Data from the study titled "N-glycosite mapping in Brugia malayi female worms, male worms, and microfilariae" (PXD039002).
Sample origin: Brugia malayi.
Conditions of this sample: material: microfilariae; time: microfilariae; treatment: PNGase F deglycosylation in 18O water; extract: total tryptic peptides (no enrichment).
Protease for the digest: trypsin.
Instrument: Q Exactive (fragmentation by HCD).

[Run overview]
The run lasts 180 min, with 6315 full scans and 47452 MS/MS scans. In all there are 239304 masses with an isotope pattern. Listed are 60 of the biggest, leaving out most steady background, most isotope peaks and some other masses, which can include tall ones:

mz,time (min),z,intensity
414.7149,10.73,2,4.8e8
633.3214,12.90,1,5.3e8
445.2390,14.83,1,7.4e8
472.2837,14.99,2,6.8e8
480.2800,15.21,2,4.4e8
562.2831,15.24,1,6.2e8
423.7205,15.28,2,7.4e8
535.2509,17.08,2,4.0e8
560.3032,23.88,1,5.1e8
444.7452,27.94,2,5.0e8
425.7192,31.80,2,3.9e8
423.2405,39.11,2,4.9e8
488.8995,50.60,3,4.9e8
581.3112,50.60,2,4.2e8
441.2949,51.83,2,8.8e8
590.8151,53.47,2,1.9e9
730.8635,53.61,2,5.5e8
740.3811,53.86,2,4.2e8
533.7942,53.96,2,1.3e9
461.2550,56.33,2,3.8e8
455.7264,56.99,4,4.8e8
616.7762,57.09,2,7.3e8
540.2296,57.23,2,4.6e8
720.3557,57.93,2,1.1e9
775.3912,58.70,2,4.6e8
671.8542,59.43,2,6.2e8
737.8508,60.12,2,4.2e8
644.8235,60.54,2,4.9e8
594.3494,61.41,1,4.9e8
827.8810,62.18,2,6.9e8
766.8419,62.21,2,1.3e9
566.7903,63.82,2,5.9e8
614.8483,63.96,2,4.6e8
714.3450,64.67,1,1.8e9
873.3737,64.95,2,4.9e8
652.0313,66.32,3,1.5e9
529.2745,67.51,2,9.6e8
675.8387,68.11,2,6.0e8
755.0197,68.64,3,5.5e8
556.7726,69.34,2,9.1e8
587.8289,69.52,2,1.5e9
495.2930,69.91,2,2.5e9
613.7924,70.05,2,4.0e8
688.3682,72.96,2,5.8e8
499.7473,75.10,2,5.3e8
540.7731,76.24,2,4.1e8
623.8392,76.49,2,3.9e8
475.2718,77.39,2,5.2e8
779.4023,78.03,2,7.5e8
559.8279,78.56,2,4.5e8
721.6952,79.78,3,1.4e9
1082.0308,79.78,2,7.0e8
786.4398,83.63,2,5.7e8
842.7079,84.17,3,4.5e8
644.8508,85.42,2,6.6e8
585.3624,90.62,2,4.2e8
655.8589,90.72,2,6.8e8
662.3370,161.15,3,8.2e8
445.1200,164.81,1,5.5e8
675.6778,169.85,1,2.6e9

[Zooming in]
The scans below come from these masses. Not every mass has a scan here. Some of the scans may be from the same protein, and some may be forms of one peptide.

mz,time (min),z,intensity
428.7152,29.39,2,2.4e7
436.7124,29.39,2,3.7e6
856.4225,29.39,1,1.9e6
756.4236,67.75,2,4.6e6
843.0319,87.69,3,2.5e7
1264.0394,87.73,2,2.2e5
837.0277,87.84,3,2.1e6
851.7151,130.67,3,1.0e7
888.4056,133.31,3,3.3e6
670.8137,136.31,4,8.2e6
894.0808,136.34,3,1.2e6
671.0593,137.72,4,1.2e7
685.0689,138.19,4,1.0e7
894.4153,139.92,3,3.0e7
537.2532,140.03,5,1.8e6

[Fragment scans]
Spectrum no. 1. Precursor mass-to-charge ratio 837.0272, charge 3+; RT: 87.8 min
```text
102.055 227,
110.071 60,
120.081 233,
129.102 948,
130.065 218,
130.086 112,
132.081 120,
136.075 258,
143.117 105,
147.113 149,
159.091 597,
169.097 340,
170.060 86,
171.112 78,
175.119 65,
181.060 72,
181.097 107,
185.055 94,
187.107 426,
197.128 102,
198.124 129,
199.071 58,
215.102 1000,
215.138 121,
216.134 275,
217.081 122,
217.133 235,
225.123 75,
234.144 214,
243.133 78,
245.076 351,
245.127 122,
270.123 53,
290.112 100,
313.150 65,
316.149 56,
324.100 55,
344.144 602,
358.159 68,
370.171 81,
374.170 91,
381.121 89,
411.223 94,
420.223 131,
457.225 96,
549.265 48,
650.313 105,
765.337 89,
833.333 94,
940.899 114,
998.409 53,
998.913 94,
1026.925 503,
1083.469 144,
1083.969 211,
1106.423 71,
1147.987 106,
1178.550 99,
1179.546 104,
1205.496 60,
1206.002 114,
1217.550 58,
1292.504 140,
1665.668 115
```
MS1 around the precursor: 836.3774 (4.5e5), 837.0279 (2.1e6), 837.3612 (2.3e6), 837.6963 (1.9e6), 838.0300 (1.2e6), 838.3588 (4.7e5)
Top hit: VDELGDSKPFEWN(-17.03)DEDTEWSK 0.70
Protein: Endochitinase (P29030), if the peptide is right
Peak labels: 102.055 = imm E; 120.081 = imm F; 129.102 = y1-H2O; 130.086 = y1-NH3; 143.117 = internal LG-CO; 147.113 = y1; 159.091 = imm W; 171.112 = internal LG; 187.107 = a2; 199.071 = internal DT-H2O; 215.102 = b2; 215.138 = internal EL-CO; 216.134 = y2-H2O; 217.081 = internal DT; 217.133 = internal PF-CO; 225.123 = internal EL-H2O; 234.144 = y2; 243.133 = internal EL; 245.076 = internal DE; 245.127 = internal PF; 316.149 = a3; 344.144 = b3; 358.159 = internal DEL; 374.170 = y6-H2O++; 420.223 = y3; 457.225 = b4; 549.265 = y4; 650.313 = y5; 765.337 = y6; 833.333 = y13++; 940.899 = y15++; 998.409 = y16++; 998.913 = y16++ 13C; 1026.925 = y17++; 1083.469 = y18++; 1083.969 = y18++ 13C; 1106.423 = y9; 1147.987 = y19++; 1205.496 = y20++; 1206.002 = y20++ 13C; 1292.504 = y10; 1665.668 = y13

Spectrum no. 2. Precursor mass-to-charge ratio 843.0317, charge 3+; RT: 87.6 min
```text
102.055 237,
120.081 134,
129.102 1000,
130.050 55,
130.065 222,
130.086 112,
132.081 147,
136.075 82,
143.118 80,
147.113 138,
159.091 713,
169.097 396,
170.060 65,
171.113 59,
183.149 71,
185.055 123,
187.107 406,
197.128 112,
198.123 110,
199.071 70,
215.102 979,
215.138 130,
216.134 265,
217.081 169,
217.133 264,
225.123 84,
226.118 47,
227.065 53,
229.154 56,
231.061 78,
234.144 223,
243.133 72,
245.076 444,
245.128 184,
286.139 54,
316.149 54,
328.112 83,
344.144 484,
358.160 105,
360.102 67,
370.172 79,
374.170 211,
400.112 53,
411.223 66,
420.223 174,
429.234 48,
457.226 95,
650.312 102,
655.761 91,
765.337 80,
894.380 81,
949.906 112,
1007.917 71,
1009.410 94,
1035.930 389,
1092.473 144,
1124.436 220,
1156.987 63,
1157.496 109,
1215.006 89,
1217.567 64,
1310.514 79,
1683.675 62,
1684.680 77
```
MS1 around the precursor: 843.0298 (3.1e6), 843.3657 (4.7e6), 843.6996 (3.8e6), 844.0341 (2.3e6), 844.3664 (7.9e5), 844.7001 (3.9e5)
Top hit: VDELGDSKPFEWN(+0.98)DEDTEWSK 0.99
Protein: Endochitinase (P29030)
Peak labels: 102.055 = imm E; 120.081 = imm F; 129.102 = y1-H2O; 130.086 = y1-NH3; 143.118 = internal LG-CO; 147.113 = y1; 159.091 = imm W; 171.113 = internal LG; 187.107 = a2; 199.071 = internal DT-H2O; 215.102 = b2; 215.138 = internal EL-CO; 216.134 = y2-H2O; 217.081 = internal DT; 217.133 = internal PF-CO; 225.123 = internal EL-H2O; 227.065 = internal DE-H2O; 231.061 = internal N(+0.98)D; 234.144 = y2; 243.133 = internal EL; 245.076 = internal DE; 245.128 = internal PF; 286.139 = internal LGD; 316.149 = a3; 344.144 = b3; 358.160 = internal DEL; 360.102 = internal N(+0.98)DE; 374.170 = y6-H2O++; 420.223 = y3; 429.234 = a4; 457.226 = b4; 650.312 = y5; 655.761 = y10++; 765.337 = y6; 894.380 = y7; 949.906 = y15++; 1009.410 = y8; 1035.930 = y17++; 1092.473 = y18++; 1124.436 = y9; 1156.987 = y19++; 1157.496 = y19++ 13C; 1217.567 = b11; 1310.514 = y10; 1683.675 = y13; 1684.680 = y13 13C

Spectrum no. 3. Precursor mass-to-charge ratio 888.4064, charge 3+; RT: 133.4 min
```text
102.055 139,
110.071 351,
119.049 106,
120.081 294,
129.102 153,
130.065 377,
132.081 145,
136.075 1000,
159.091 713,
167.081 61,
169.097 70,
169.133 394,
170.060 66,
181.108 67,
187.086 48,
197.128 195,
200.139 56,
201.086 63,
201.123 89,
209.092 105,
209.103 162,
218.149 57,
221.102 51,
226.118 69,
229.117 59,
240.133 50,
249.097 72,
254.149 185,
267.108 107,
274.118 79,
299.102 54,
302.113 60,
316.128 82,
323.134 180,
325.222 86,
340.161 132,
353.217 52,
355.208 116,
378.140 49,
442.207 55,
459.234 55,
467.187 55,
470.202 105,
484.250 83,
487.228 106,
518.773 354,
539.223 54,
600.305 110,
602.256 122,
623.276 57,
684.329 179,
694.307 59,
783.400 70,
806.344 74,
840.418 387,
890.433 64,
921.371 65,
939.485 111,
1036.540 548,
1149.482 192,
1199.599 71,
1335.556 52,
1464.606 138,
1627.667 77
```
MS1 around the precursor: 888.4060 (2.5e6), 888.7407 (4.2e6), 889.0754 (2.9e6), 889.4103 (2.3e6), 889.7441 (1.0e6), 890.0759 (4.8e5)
Top hit: KN(-17.03)NFDGFDLDWEYPVGVAEEHAK 0.60; or KNN(-17.03)FDGFDLDWEYPVGVAEEHAK 0.10
Protein: Endochitinase (P29030), if the peptide is right
Peak labels (first sequence): 102.055 = imm E; 110.071 = imm H; 120.081 = imm F; 129.102 = y1-H2O; 136.075 = imm Y; 159.091 = imm W; 169.133 = internal PV-CO; 181.108 = internal HA-CO; 197.128 = internal PV; 200.139 = y2-H2O; 201.086 = internal AE; 201.123 = y2-NH3; 209.092 = b2-NH3; 209.103 = internal HA; 218.149 = y2; 226.118 = b2; 229.117 = internal DL; 249.097 = internal EH-H2O; 254.149 = internal PVG; 267.108 = internal EH; 274.118 = internal DW-CO; 302.113 = internal DW; 316.128 = internal WE; 323.134 = b3-NH3; 340.161 = b3; 353.217 = internal PVGV; 355.208 = y3; 459.234 = a4; 467.187 = internal AEEH; 470.202 = b4-NH3; 484.250 = y4; 487.228 = b4; 518.773 = y10++; 600.305 = y11++; 602.256 = b5; 684.329 = y6; 783.400 = y7; 806.344 = b7; 840.418 = y8; 921.371 = b8; 939.485 = y9; 1036.540 = y10; 1149.482 = b10; 1199.599 = y11; 1335.556 = b11; 1464.606 = b12; 1627.667 = b13

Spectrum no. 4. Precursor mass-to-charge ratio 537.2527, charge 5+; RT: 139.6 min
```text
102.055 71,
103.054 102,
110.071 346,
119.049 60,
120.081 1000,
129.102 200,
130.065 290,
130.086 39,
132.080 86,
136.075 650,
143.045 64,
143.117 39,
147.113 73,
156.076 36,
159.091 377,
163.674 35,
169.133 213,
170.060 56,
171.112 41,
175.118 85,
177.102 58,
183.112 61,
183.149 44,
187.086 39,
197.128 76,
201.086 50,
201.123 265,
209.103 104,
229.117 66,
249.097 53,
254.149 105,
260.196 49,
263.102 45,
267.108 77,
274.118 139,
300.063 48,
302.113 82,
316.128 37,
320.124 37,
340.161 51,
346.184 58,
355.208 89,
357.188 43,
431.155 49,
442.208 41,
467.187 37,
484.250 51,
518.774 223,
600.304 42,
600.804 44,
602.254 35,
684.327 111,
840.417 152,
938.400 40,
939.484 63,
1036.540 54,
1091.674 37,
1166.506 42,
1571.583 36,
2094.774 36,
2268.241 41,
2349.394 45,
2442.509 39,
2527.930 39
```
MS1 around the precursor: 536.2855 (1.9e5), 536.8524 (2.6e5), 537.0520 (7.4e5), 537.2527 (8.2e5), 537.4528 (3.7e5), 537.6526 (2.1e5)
Top hit: KNNFDGFDLDWEYPVGVAEEHAK selected as M+2 0.99
Protein: Endochitinase (P29030)
Peak labels: 102.055 = imm E; 110.071 = imm H; 120.081 = imm F; 129.102 = y1-H2O; 130.086 = y1-NH3; 136.075 = imm Y; 143.117 = internal VA-CO; 147.113 = y1; 159.091 = imm W; 169.133 = internal PV-CO; 171.112 = internal VA; 197.128 = internal PV; 201.086 = internal AE; 201.123 = y2-NH3; 209.103 = internal HA; 229.117 = internal DL; 249.097 = internal EH-H2O; 254.149 = internal PVG; 263.102 = internal FD; 267.108 = internal EH; 274.118 = internal DW-CO; 302.113 = internal DW; 316.128 = internal WE; 320.124 = internal FDG; 340.161 = b3-NH3; 346.184 = y10+++; 355.208 = y3; 357.188 = b3; 431.155 = internal DWE; 467.187 = internal AEEH; 484.250 = y4; 518.774 = y10++; 600.304 = y11++; 600.804 = y11++ 13C; 602.254 = b5-NH3; 684.327 = y6; 840.417 = y8; 938.400 = b8; 939.484 = y9; 1036.540 = y10; 1166.506 = b10

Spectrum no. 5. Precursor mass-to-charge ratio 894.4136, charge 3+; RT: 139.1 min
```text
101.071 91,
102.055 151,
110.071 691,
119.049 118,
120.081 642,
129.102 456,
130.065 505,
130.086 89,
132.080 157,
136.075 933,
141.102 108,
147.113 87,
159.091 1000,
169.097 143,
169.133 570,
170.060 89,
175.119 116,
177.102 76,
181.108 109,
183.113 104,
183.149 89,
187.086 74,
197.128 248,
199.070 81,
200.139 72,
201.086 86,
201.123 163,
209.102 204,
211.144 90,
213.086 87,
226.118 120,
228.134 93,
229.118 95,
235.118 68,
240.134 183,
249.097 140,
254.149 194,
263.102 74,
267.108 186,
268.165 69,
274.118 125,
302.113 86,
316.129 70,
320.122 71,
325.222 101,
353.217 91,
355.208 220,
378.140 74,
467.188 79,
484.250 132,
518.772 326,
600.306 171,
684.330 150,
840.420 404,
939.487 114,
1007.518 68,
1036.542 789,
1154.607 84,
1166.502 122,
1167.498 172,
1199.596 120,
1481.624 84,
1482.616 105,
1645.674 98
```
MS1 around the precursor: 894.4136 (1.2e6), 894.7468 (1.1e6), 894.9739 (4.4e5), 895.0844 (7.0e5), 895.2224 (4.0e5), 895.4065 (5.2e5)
Top hit: KNN(+0.98)FDGFDLDWEYPVGVAEEHAK 0.45; or KNNFDGFDLDWEYPVGVAEEHAK selected as M+1 0.25; or KN(+0.98)NFDGFDLDWEYPVGVAEEHAK 0.10
Protein: Endochitinase (P29030), if the peptide is right
Peak labels (first sequence): 102.055 = imm E; 110.071 = imm H; 120.081 = imm F; 129.102 = y1-H2O; 130.086 = y1-NH3; 136.075 = imm Y; 147.113 = y1; 159.091 = imm W; 169.133 = internal PV-CO; 181.108 = internal HA-CO; 197.128 = internal PV; 200.139 = y2-H2O; 201.086 = internal AE; 201.123 = y2-NH3; 209.102 = internal HA; 226.118 = b2-NH3; 228.134 = internal GVA; 229.118 = internal DL; 249.097 = internal EH-H2O; 254.149 = internal PVG; 263.102 = internal N(+0.98)F; 267.108 = internal EH; 274.118 = internal DW-CO; 302.113 = internal DW; 316.129 = internal WE; 320.122 = internal FDG; 353.217 = internal PVGV; 355.208 = y3; 467.188 = internal FDGF; 484.250 = y4; 518.772 = y10++; 600.306 = y11++; 684.330 = y6; 840.420 = y8; 939.487 = y9; 1036.542 = y10; 1167.498 = b10; 1199.596 = y11; 1482.616 = b12; 1645.674 = b13

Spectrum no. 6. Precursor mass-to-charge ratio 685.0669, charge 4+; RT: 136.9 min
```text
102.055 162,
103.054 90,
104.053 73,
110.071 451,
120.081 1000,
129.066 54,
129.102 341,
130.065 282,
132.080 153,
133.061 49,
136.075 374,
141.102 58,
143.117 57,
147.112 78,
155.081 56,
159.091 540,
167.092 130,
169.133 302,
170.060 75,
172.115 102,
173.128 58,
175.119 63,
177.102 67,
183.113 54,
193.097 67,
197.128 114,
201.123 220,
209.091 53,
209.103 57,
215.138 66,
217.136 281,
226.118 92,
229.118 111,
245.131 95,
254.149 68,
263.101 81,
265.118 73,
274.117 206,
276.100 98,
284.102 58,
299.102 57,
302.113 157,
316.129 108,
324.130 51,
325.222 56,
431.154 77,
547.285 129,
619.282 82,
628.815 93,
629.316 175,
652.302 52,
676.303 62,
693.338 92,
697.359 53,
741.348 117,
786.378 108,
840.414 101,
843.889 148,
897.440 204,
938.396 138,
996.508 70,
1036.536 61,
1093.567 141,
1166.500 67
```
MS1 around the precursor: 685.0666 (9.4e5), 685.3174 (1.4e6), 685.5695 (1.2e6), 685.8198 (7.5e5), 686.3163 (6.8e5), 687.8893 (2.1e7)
Top hit: KNNFDGFDLDWEYPVGVAEEH(+57.02)AK 0.65; or KNNFDGFDLDWEYPVGVAEE(+57.02)HAK 0.05; or KNNFDGFDLDWEYPVGVAE(+57.02)EHAK 0.05
Protein: Endochitinase (P29030), if the peptide is right
Peak labels (first sequence): 102.055 = imm E; 110.071 = imm H; 120.081 = imm F; 129.102 = y1-H2O; 136.075 = imm Y; 147.112 = y1; 159.091 = imm W; 169.133 = internal PV-CO; 197.128 = internal PV; 201.123 = y2-NH3; 226.118 = b2-NH3; 229.118 = internal DL; 254.149 = internal PVG; 263.101 = internal FD; 274.117 = internal DW-CO; 302.113 = internal DW; 316.129 = internal WE; 324.130 = internal EH(+57.02); 431.154 = internal DWE; 547.285 = y10++; 619.282 = b5; 628.815 = y11++; 652.302 = y5-H2O; 676.303 = b6; 693.338 = y12++; 741.348 = y6; 786.378 = y13++; 840.414 = y7; 843.889 = y14++; 897.440 = y8; 938.396 = b8; 996.508 = y9; 1093.567 = y10; 1166.500 = b10

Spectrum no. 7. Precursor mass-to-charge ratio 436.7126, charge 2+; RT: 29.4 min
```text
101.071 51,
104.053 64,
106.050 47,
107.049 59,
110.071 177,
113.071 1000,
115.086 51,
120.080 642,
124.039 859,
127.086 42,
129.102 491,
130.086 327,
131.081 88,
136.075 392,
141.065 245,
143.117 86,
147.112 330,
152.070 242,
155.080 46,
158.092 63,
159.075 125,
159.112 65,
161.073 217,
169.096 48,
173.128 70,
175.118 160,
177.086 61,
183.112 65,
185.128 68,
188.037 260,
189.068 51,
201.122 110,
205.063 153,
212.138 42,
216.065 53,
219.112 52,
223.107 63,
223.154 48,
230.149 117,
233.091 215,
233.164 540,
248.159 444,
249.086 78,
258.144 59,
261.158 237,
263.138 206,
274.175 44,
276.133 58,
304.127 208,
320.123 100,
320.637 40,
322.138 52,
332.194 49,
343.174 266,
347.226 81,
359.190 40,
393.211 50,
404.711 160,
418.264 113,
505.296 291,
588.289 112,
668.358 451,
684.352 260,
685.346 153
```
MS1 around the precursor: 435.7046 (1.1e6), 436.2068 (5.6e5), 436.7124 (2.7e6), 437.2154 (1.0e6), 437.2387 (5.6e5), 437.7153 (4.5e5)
Top hit: GM(+15.99)YSAVTK 0.98
Protein: Endochitinase (P29030)
Peak labels: 104.053 = imm M; 129.102 = y1-H2O; 130.086 = y1-NH3; 136.075 = imm Y; 141.065 = b2-CH4SO; 147.112 = y1; 201.122 = y4-NH3++; 205.063 = b2; 230.149 = y2-H2O; 248.159 = y2; 258.144 = internal SAV; 304.127 = b3-CH4SO; 322.138 = internal YSA; 347.226 = y3; 359.190 = internal SAVT; 404.711 = parent-CH4SO++; 418.264 = y4; 505.296 = y5; 668.358 = y6

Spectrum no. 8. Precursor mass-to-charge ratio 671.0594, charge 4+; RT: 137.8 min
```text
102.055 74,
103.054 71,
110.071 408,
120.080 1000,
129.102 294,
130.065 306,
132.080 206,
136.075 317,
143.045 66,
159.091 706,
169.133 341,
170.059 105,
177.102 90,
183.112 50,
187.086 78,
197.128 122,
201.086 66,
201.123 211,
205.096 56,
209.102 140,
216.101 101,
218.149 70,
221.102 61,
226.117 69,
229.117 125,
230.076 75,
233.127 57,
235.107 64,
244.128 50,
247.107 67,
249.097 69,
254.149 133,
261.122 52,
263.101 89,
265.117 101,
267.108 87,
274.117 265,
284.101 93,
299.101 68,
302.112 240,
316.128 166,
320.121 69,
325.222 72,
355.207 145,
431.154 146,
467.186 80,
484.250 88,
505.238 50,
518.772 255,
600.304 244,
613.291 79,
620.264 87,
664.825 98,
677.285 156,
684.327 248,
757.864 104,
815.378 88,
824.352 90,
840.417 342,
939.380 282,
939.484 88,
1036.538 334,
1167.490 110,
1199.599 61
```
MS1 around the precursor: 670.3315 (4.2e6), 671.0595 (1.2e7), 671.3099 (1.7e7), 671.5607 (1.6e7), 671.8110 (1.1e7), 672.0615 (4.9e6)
Top hit: KN(+0.98)NFDGFDLDWEYPVGVAEEHAK 0.75; or KNN(+0.98)FDGFDLDWEYPVGVAEEHAK 0.20
Protein: Endochitinase (P29030)
Peak labels (first sequence): 102.055 = imm E; 110.071 = imm H; 120.080 = imm F; 129.102 = y1-H2O; 136.075 = imm Y; 159.091 = imm W; 169.133 = internal PV-CO; 177.102 = internal GF-CO; 197.128 = internal PV; 201.086 = internal AE; 201.123 = y2-NH3; 205.096 = internal GF; 209.102 = internal HA; 218.149 = y2; 226.117 = b2-H2O; 229.117 = internal DL; 230.076 = internal N(+0.98)N; 233.127 = internal YP-CO; 235.107 = internal FD-CO; 244.128 = b2; 249.097 = internal EH-H2O; 254.149 = internal PVG; 261.122 = internal YP; 263.101 = internal FD; 267.108 = internal EH; 274.117 = internal DW-CO; 302.112 = internal DW; 316.128 = internal WE; 320.121 = internal FDG; 355.207 = y3; 431.154 = internal DWE; 467.186 = internal FDGF; 484.250 = y4; 505.238 = b4; 518.772 = y10++; 600.304 = y11++; 613.291 = y5; 620.264 = b5; 664.825 = y12++; 677.285 = b6; 684.327 = y6; 757.864 = y13++; 815.378 = y14++; 824.352 = b7; 840.417 = y8; 939.380 = b8; 939.484 = y9; 1036.538 = y10; 1167.490 = b10; 1199.599 = y11

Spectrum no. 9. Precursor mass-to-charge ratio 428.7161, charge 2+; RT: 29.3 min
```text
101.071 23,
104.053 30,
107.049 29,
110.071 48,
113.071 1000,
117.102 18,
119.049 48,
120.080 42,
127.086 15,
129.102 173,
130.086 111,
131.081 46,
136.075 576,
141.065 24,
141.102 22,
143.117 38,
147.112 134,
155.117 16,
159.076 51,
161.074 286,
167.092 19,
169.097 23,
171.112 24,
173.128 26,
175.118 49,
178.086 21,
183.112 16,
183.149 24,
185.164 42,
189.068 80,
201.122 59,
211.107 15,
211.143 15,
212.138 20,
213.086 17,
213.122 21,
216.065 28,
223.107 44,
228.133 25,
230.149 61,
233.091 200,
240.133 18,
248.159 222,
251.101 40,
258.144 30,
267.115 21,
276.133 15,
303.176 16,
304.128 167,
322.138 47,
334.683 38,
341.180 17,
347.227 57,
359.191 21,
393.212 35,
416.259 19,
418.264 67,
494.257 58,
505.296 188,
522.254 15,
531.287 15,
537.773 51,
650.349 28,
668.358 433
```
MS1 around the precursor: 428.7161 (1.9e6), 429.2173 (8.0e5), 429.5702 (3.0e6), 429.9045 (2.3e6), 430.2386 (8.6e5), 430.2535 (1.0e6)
Against scan 7, the neutral mass is about 15.99 Da lighter. Shared peaks include that scan's y1, y2, y3, y4, y5 and y6. Shifted by that mass: that scan's b2 to 189.068.
Top hit: GMYSAVTK 0.98
Protein: Endochitinase (P29030)
Peak labels: 104.053 = imm M; 129.102 = y1-H2O; 130.086 = y1-NH3; 131.081 = internal SA-CO; 136.075 = imm Y; 141.065 = internal SA-H2O; 143.117 = internal AV-CO; 147.112 = y1; 159.076 = internal SA; 161.074 = a2; 171.112 = internal AV; 189.068 = b2; 201.122 = y4-NH3++; 223.107 = internal YS-CO; 230.149 = y2-H2O; 233.091 = internal YS-H2O; 240.133 = internal SAV-H2O; 248.159 = y2; 251.101 = internal YS; 258.144 = internal SAV; 304.128 = internal YSA-H2O; 322.138 = internal YSA; 334.683 = y6++; 347.227 = y3; 359.191 = internal SAVT; 418.264 = y4; 505.296 = y5; 650.349 = y6-H2O; 668.358 = y6

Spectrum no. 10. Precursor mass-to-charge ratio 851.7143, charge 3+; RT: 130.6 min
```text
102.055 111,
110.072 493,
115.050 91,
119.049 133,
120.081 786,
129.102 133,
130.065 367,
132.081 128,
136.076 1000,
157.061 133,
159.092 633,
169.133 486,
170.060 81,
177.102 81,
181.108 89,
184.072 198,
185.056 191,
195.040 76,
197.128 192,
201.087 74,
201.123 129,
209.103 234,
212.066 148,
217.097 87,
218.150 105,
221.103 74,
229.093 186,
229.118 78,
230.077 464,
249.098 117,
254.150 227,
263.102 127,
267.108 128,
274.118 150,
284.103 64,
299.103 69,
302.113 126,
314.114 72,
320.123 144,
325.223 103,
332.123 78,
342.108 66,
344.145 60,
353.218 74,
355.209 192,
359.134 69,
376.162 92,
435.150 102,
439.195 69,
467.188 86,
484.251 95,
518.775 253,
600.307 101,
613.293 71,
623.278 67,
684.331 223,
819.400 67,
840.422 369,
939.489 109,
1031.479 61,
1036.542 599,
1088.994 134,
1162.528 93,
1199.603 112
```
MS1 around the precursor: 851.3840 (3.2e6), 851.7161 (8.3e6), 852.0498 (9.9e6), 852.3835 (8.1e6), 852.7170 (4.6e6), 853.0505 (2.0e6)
Top hit: NNFDGFDLDWEYPVGVAEEHAK selected as M+1 0.85
Protein: Endochitinase (P29030)
Peak labels: 102.055 = imm E; 110.072 = imm H; 120.081 = imm F; 129.102 = y1-H2O; 136.076 = imm Y; 159.092 = imm W; 169.133 = internal PV-CO; 181.108 = internal HA-CO; 197.128 = internal PV; 201.087 = internal AE; 201.123 = y2-NH3; 209.103 = internal HA; 212.066 = b2-NH3; 218.150 = y2; 229.093 = b2; 229.118 = internal DL; 249.098 = internal EH-H2O; 254.150 = internal PVG; 263.102 = internal FD; 267.108 = internal EH; 274.118 = internal DW-CO; 302.113 = internal DW; 320.123 = internal FDG; 344.145 = internal DLD; 353.218 = internal PVGV; 355.209 = y3; 359.134 = b3-NH3; 376.162 = b3; 435.150 = internal DGFD; 467.188 = internal AEEH; 484.251 = y4; 518.775 = y10++; 600.307 = y11++; 613.293 = y5; 684.331 = y6; 840.422 = y8; 939.489 = y9; 1031.479 = y18++; 1036.542 = y10; 1088.994 = y19++; 1162.528 = y20++; 1199.603 = y11

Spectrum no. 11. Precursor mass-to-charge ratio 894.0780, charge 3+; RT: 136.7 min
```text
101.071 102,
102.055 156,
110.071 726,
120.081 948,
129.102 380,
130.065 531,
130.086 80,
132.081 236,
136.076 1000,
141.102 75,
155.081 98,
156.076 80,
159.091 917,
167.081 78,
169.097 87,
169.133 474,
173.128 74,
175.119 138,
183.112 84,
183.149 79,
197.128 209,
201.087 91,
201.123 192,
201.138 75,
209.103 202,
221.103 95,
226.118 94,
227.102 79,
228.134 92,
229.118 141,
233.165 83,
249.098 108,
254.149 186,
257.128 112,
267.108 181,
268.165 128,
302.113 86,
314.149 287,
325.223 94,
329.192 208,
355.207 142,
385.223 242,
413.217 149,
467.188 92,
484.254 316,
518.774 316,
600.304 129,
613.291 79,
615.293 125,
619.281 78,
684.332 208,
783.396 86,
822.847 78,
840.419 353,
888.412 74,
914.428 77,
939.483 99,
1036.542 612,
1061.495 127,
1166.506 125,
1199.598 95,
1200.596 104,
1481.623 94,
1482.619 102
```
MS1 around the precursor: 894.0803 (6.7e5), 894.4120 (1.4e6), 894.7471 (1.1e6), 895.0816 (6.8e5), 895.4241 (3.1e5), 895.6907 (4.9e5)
Top hit: KNNFDGFDLDWEYPVGVAEEHAK 0.99
Protein: Endochitinase (P29030)
Peak labels: 102.055 = imm E; 110.071 = imm H; 120.081 = imm F; 129.102 = y1-H2O; 130.086 = y1-NH3; 136.076 = imm Y; 159.091 = imm W; 169.133 = internal PV-CO; 197.128 = internal PV; 201.087 = internal AE; 201.123 = y2-NH3; 209.103 = internal HA; 226.118 = b2-NH3; 228.134 = internal GVA; 229.118 = internal DL; 249.098 = internal EH-H2O; 254.149 = internal PVG; 267.108 = internal EH; 302.113 = internal DW; 329.192 = a3; 355.207 = y3; 467.188 = internal FDGF; 484.254 = y4; 518.774 = y10++; 600.304 = y11++; 613.291 = y5; 619.281 = b5; 684.332 = y6; 783.396 = y7; 822.847 = b13++; 840.419 = y8; 888.412 = parent-NH3+++; 939.483 = y9; 1036.542 = y10; 1166.506 = b10; 1199.598 = y11; 1200.596 = y11 13C; 1481.623 = b12; 1482.619 = b12 13C

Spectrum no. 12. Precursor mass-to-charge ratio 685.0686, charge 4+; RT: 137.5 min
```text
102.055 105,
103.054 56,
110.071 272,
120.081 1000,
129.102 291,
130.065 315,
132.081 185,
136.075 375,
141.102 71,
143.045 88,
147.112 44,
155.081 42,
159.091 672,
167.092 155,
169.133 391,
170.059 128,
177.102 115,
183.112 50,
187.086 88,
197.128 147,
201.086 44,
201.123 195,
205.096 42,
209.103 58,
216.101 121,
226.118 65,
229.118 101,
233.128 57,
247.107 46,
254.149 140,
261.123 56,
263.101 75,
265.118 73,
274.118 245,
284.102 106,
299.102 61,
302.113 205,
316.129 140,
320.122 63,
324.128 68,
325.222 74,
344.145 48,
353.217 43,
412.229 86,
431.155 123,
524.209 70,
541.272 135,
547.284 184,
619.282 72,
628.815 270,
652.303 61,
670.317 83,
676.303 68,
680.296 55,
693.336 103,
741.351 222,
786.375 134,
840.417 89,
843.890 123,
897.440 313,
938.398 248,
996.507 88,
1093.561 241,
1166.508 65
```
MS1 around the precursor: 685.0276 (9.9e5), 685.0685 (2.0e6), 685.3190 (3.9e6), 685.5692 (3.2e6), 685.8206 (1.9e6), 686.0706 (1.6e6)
Compared with scan 11, the neutral mass is about 57.03 Da heavier. The peaks in common include that scan's b5 and b10. Moved by the same mass: scan 11's y5 to 670.317, y6 to 741.351, y7 to 840.417, y8 to 897.440, y9 to 996.507.
Top hit: KNNFDGFDLDWEYPVGVAEEH(+57.02)AK 0.75
Protein: Endochitinase (P29030), if the peptide is right
Peak labels: 102.055 = imm E; 110.071 = imm H; 120.081 = imm F; 129.102 = y1-H2O; 136.075 = imm Y; 147.112 = y1; 159.091 = imm W; 169.133 = internal PV-CO; 177.102 = internal GF-CO; 197.128 = internal PV; 201.086 = internal AE; 201.123 = y2-NH3; 205.096 = internal GF; 226.118 = b2-NH3; 229.118 = internal DL; 233.128 = internal YP-CO; 254.149 = internal PVG; 261.123 = internal YP; 263.101 = internal FD; 274.118 = internal DW-CO; 302.113 = internal DW; 316.129 = internal WE; 320.122 = internal FDG; 324.128 = internal EH(+57.02); 344.145 = internal DLD; 353.217 = internal PVGV; 412.229 = y3; 431.155 = internal DWE; 524.209 = internal AEEH(+57.02); 541.272 = y4; 547.284 = y10++; 619.282 = b5; 628.815 = y11++; 652.303 = y5-H2O; 670.317 = y5; 676.303 = b6; 693.336 = y12++; 741.351 = y6; 786.375 = y13++; 840.417 = y7; 843.890 = y14++; 897.440 = y8; 938.398 = b8; 996.507 = y9; 1093.561 = y10; 1166.508 = b10

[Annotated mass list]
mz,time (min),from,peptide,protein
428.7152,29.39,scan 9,GMYSAVTK,Endochitinase (P29030)
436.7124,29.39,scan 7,GM(+15.99)YSAVTK,Endochitinase (P29030)
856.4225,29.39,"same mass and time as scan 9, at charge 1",GMYSAVTK,Endochitinase (P29030)
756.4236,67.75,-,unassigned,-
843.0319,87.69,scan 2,VDELGDSKPFEWN(+0.98)DEDTEWSK,Endochitinase (P29030)
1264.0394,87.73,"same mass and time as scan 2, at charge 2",VDELGDSKPFEWN(+0.98)DEDTEWSK,Endochitinase (P29030)
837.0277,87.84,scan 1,VDELGDSKPFEWN(-17.03)DEDTEWSK (uncertain),"Endochitinase (P29030), if the peptide is right"
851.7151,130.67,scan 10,NNFDGFDLDWEYPVGVAEEHAK selected as M+1,Endochitinase (P29030)
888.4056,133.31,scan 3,KN(-17.03)NFDGFDLDWEYPVGVAEEHAK (uncertain),"Endochitinase (P29030), if the peptide is right"
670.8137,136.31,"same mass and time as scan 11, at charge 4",KNNFDGFDLDWEYPVGVAEEHAK,Endochitinase (P29030)
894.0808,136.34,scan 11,KNNFDGFDLDWEYPVGVAEEHAK,Endochitinase (P29030)
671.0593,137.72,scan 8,KN(+0.98)NFDGFDLDWEYPVGVAEEHAK (site uncertain),Endochitinase (P29030)
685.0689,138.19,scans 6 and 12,KNNFDGFDLDWEYPVGVAEEH(+57.02)AK (uncertain),"Endochitinase (P29030), if the peptide is right"
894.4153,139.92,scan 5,KNN(+0.98)FDGFDLDWEYPVGVAEEHAK (only a guess),"Endochitinase (P29030), if the peptide is right"
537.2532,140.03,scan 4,KNNFDGFDLDWEYPVGVAEEHAK selected as M+2,Endochitinase (P29030)

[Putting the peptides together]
- Scans 2, 4, 7, 8, 9, 10 and 11: 4 peptides of Endochitinase (P29030). These scans cover residues 62-90 and 137-159 of its 504 residues. Scans 1, 3, 5, 6 and 12 may belong here too.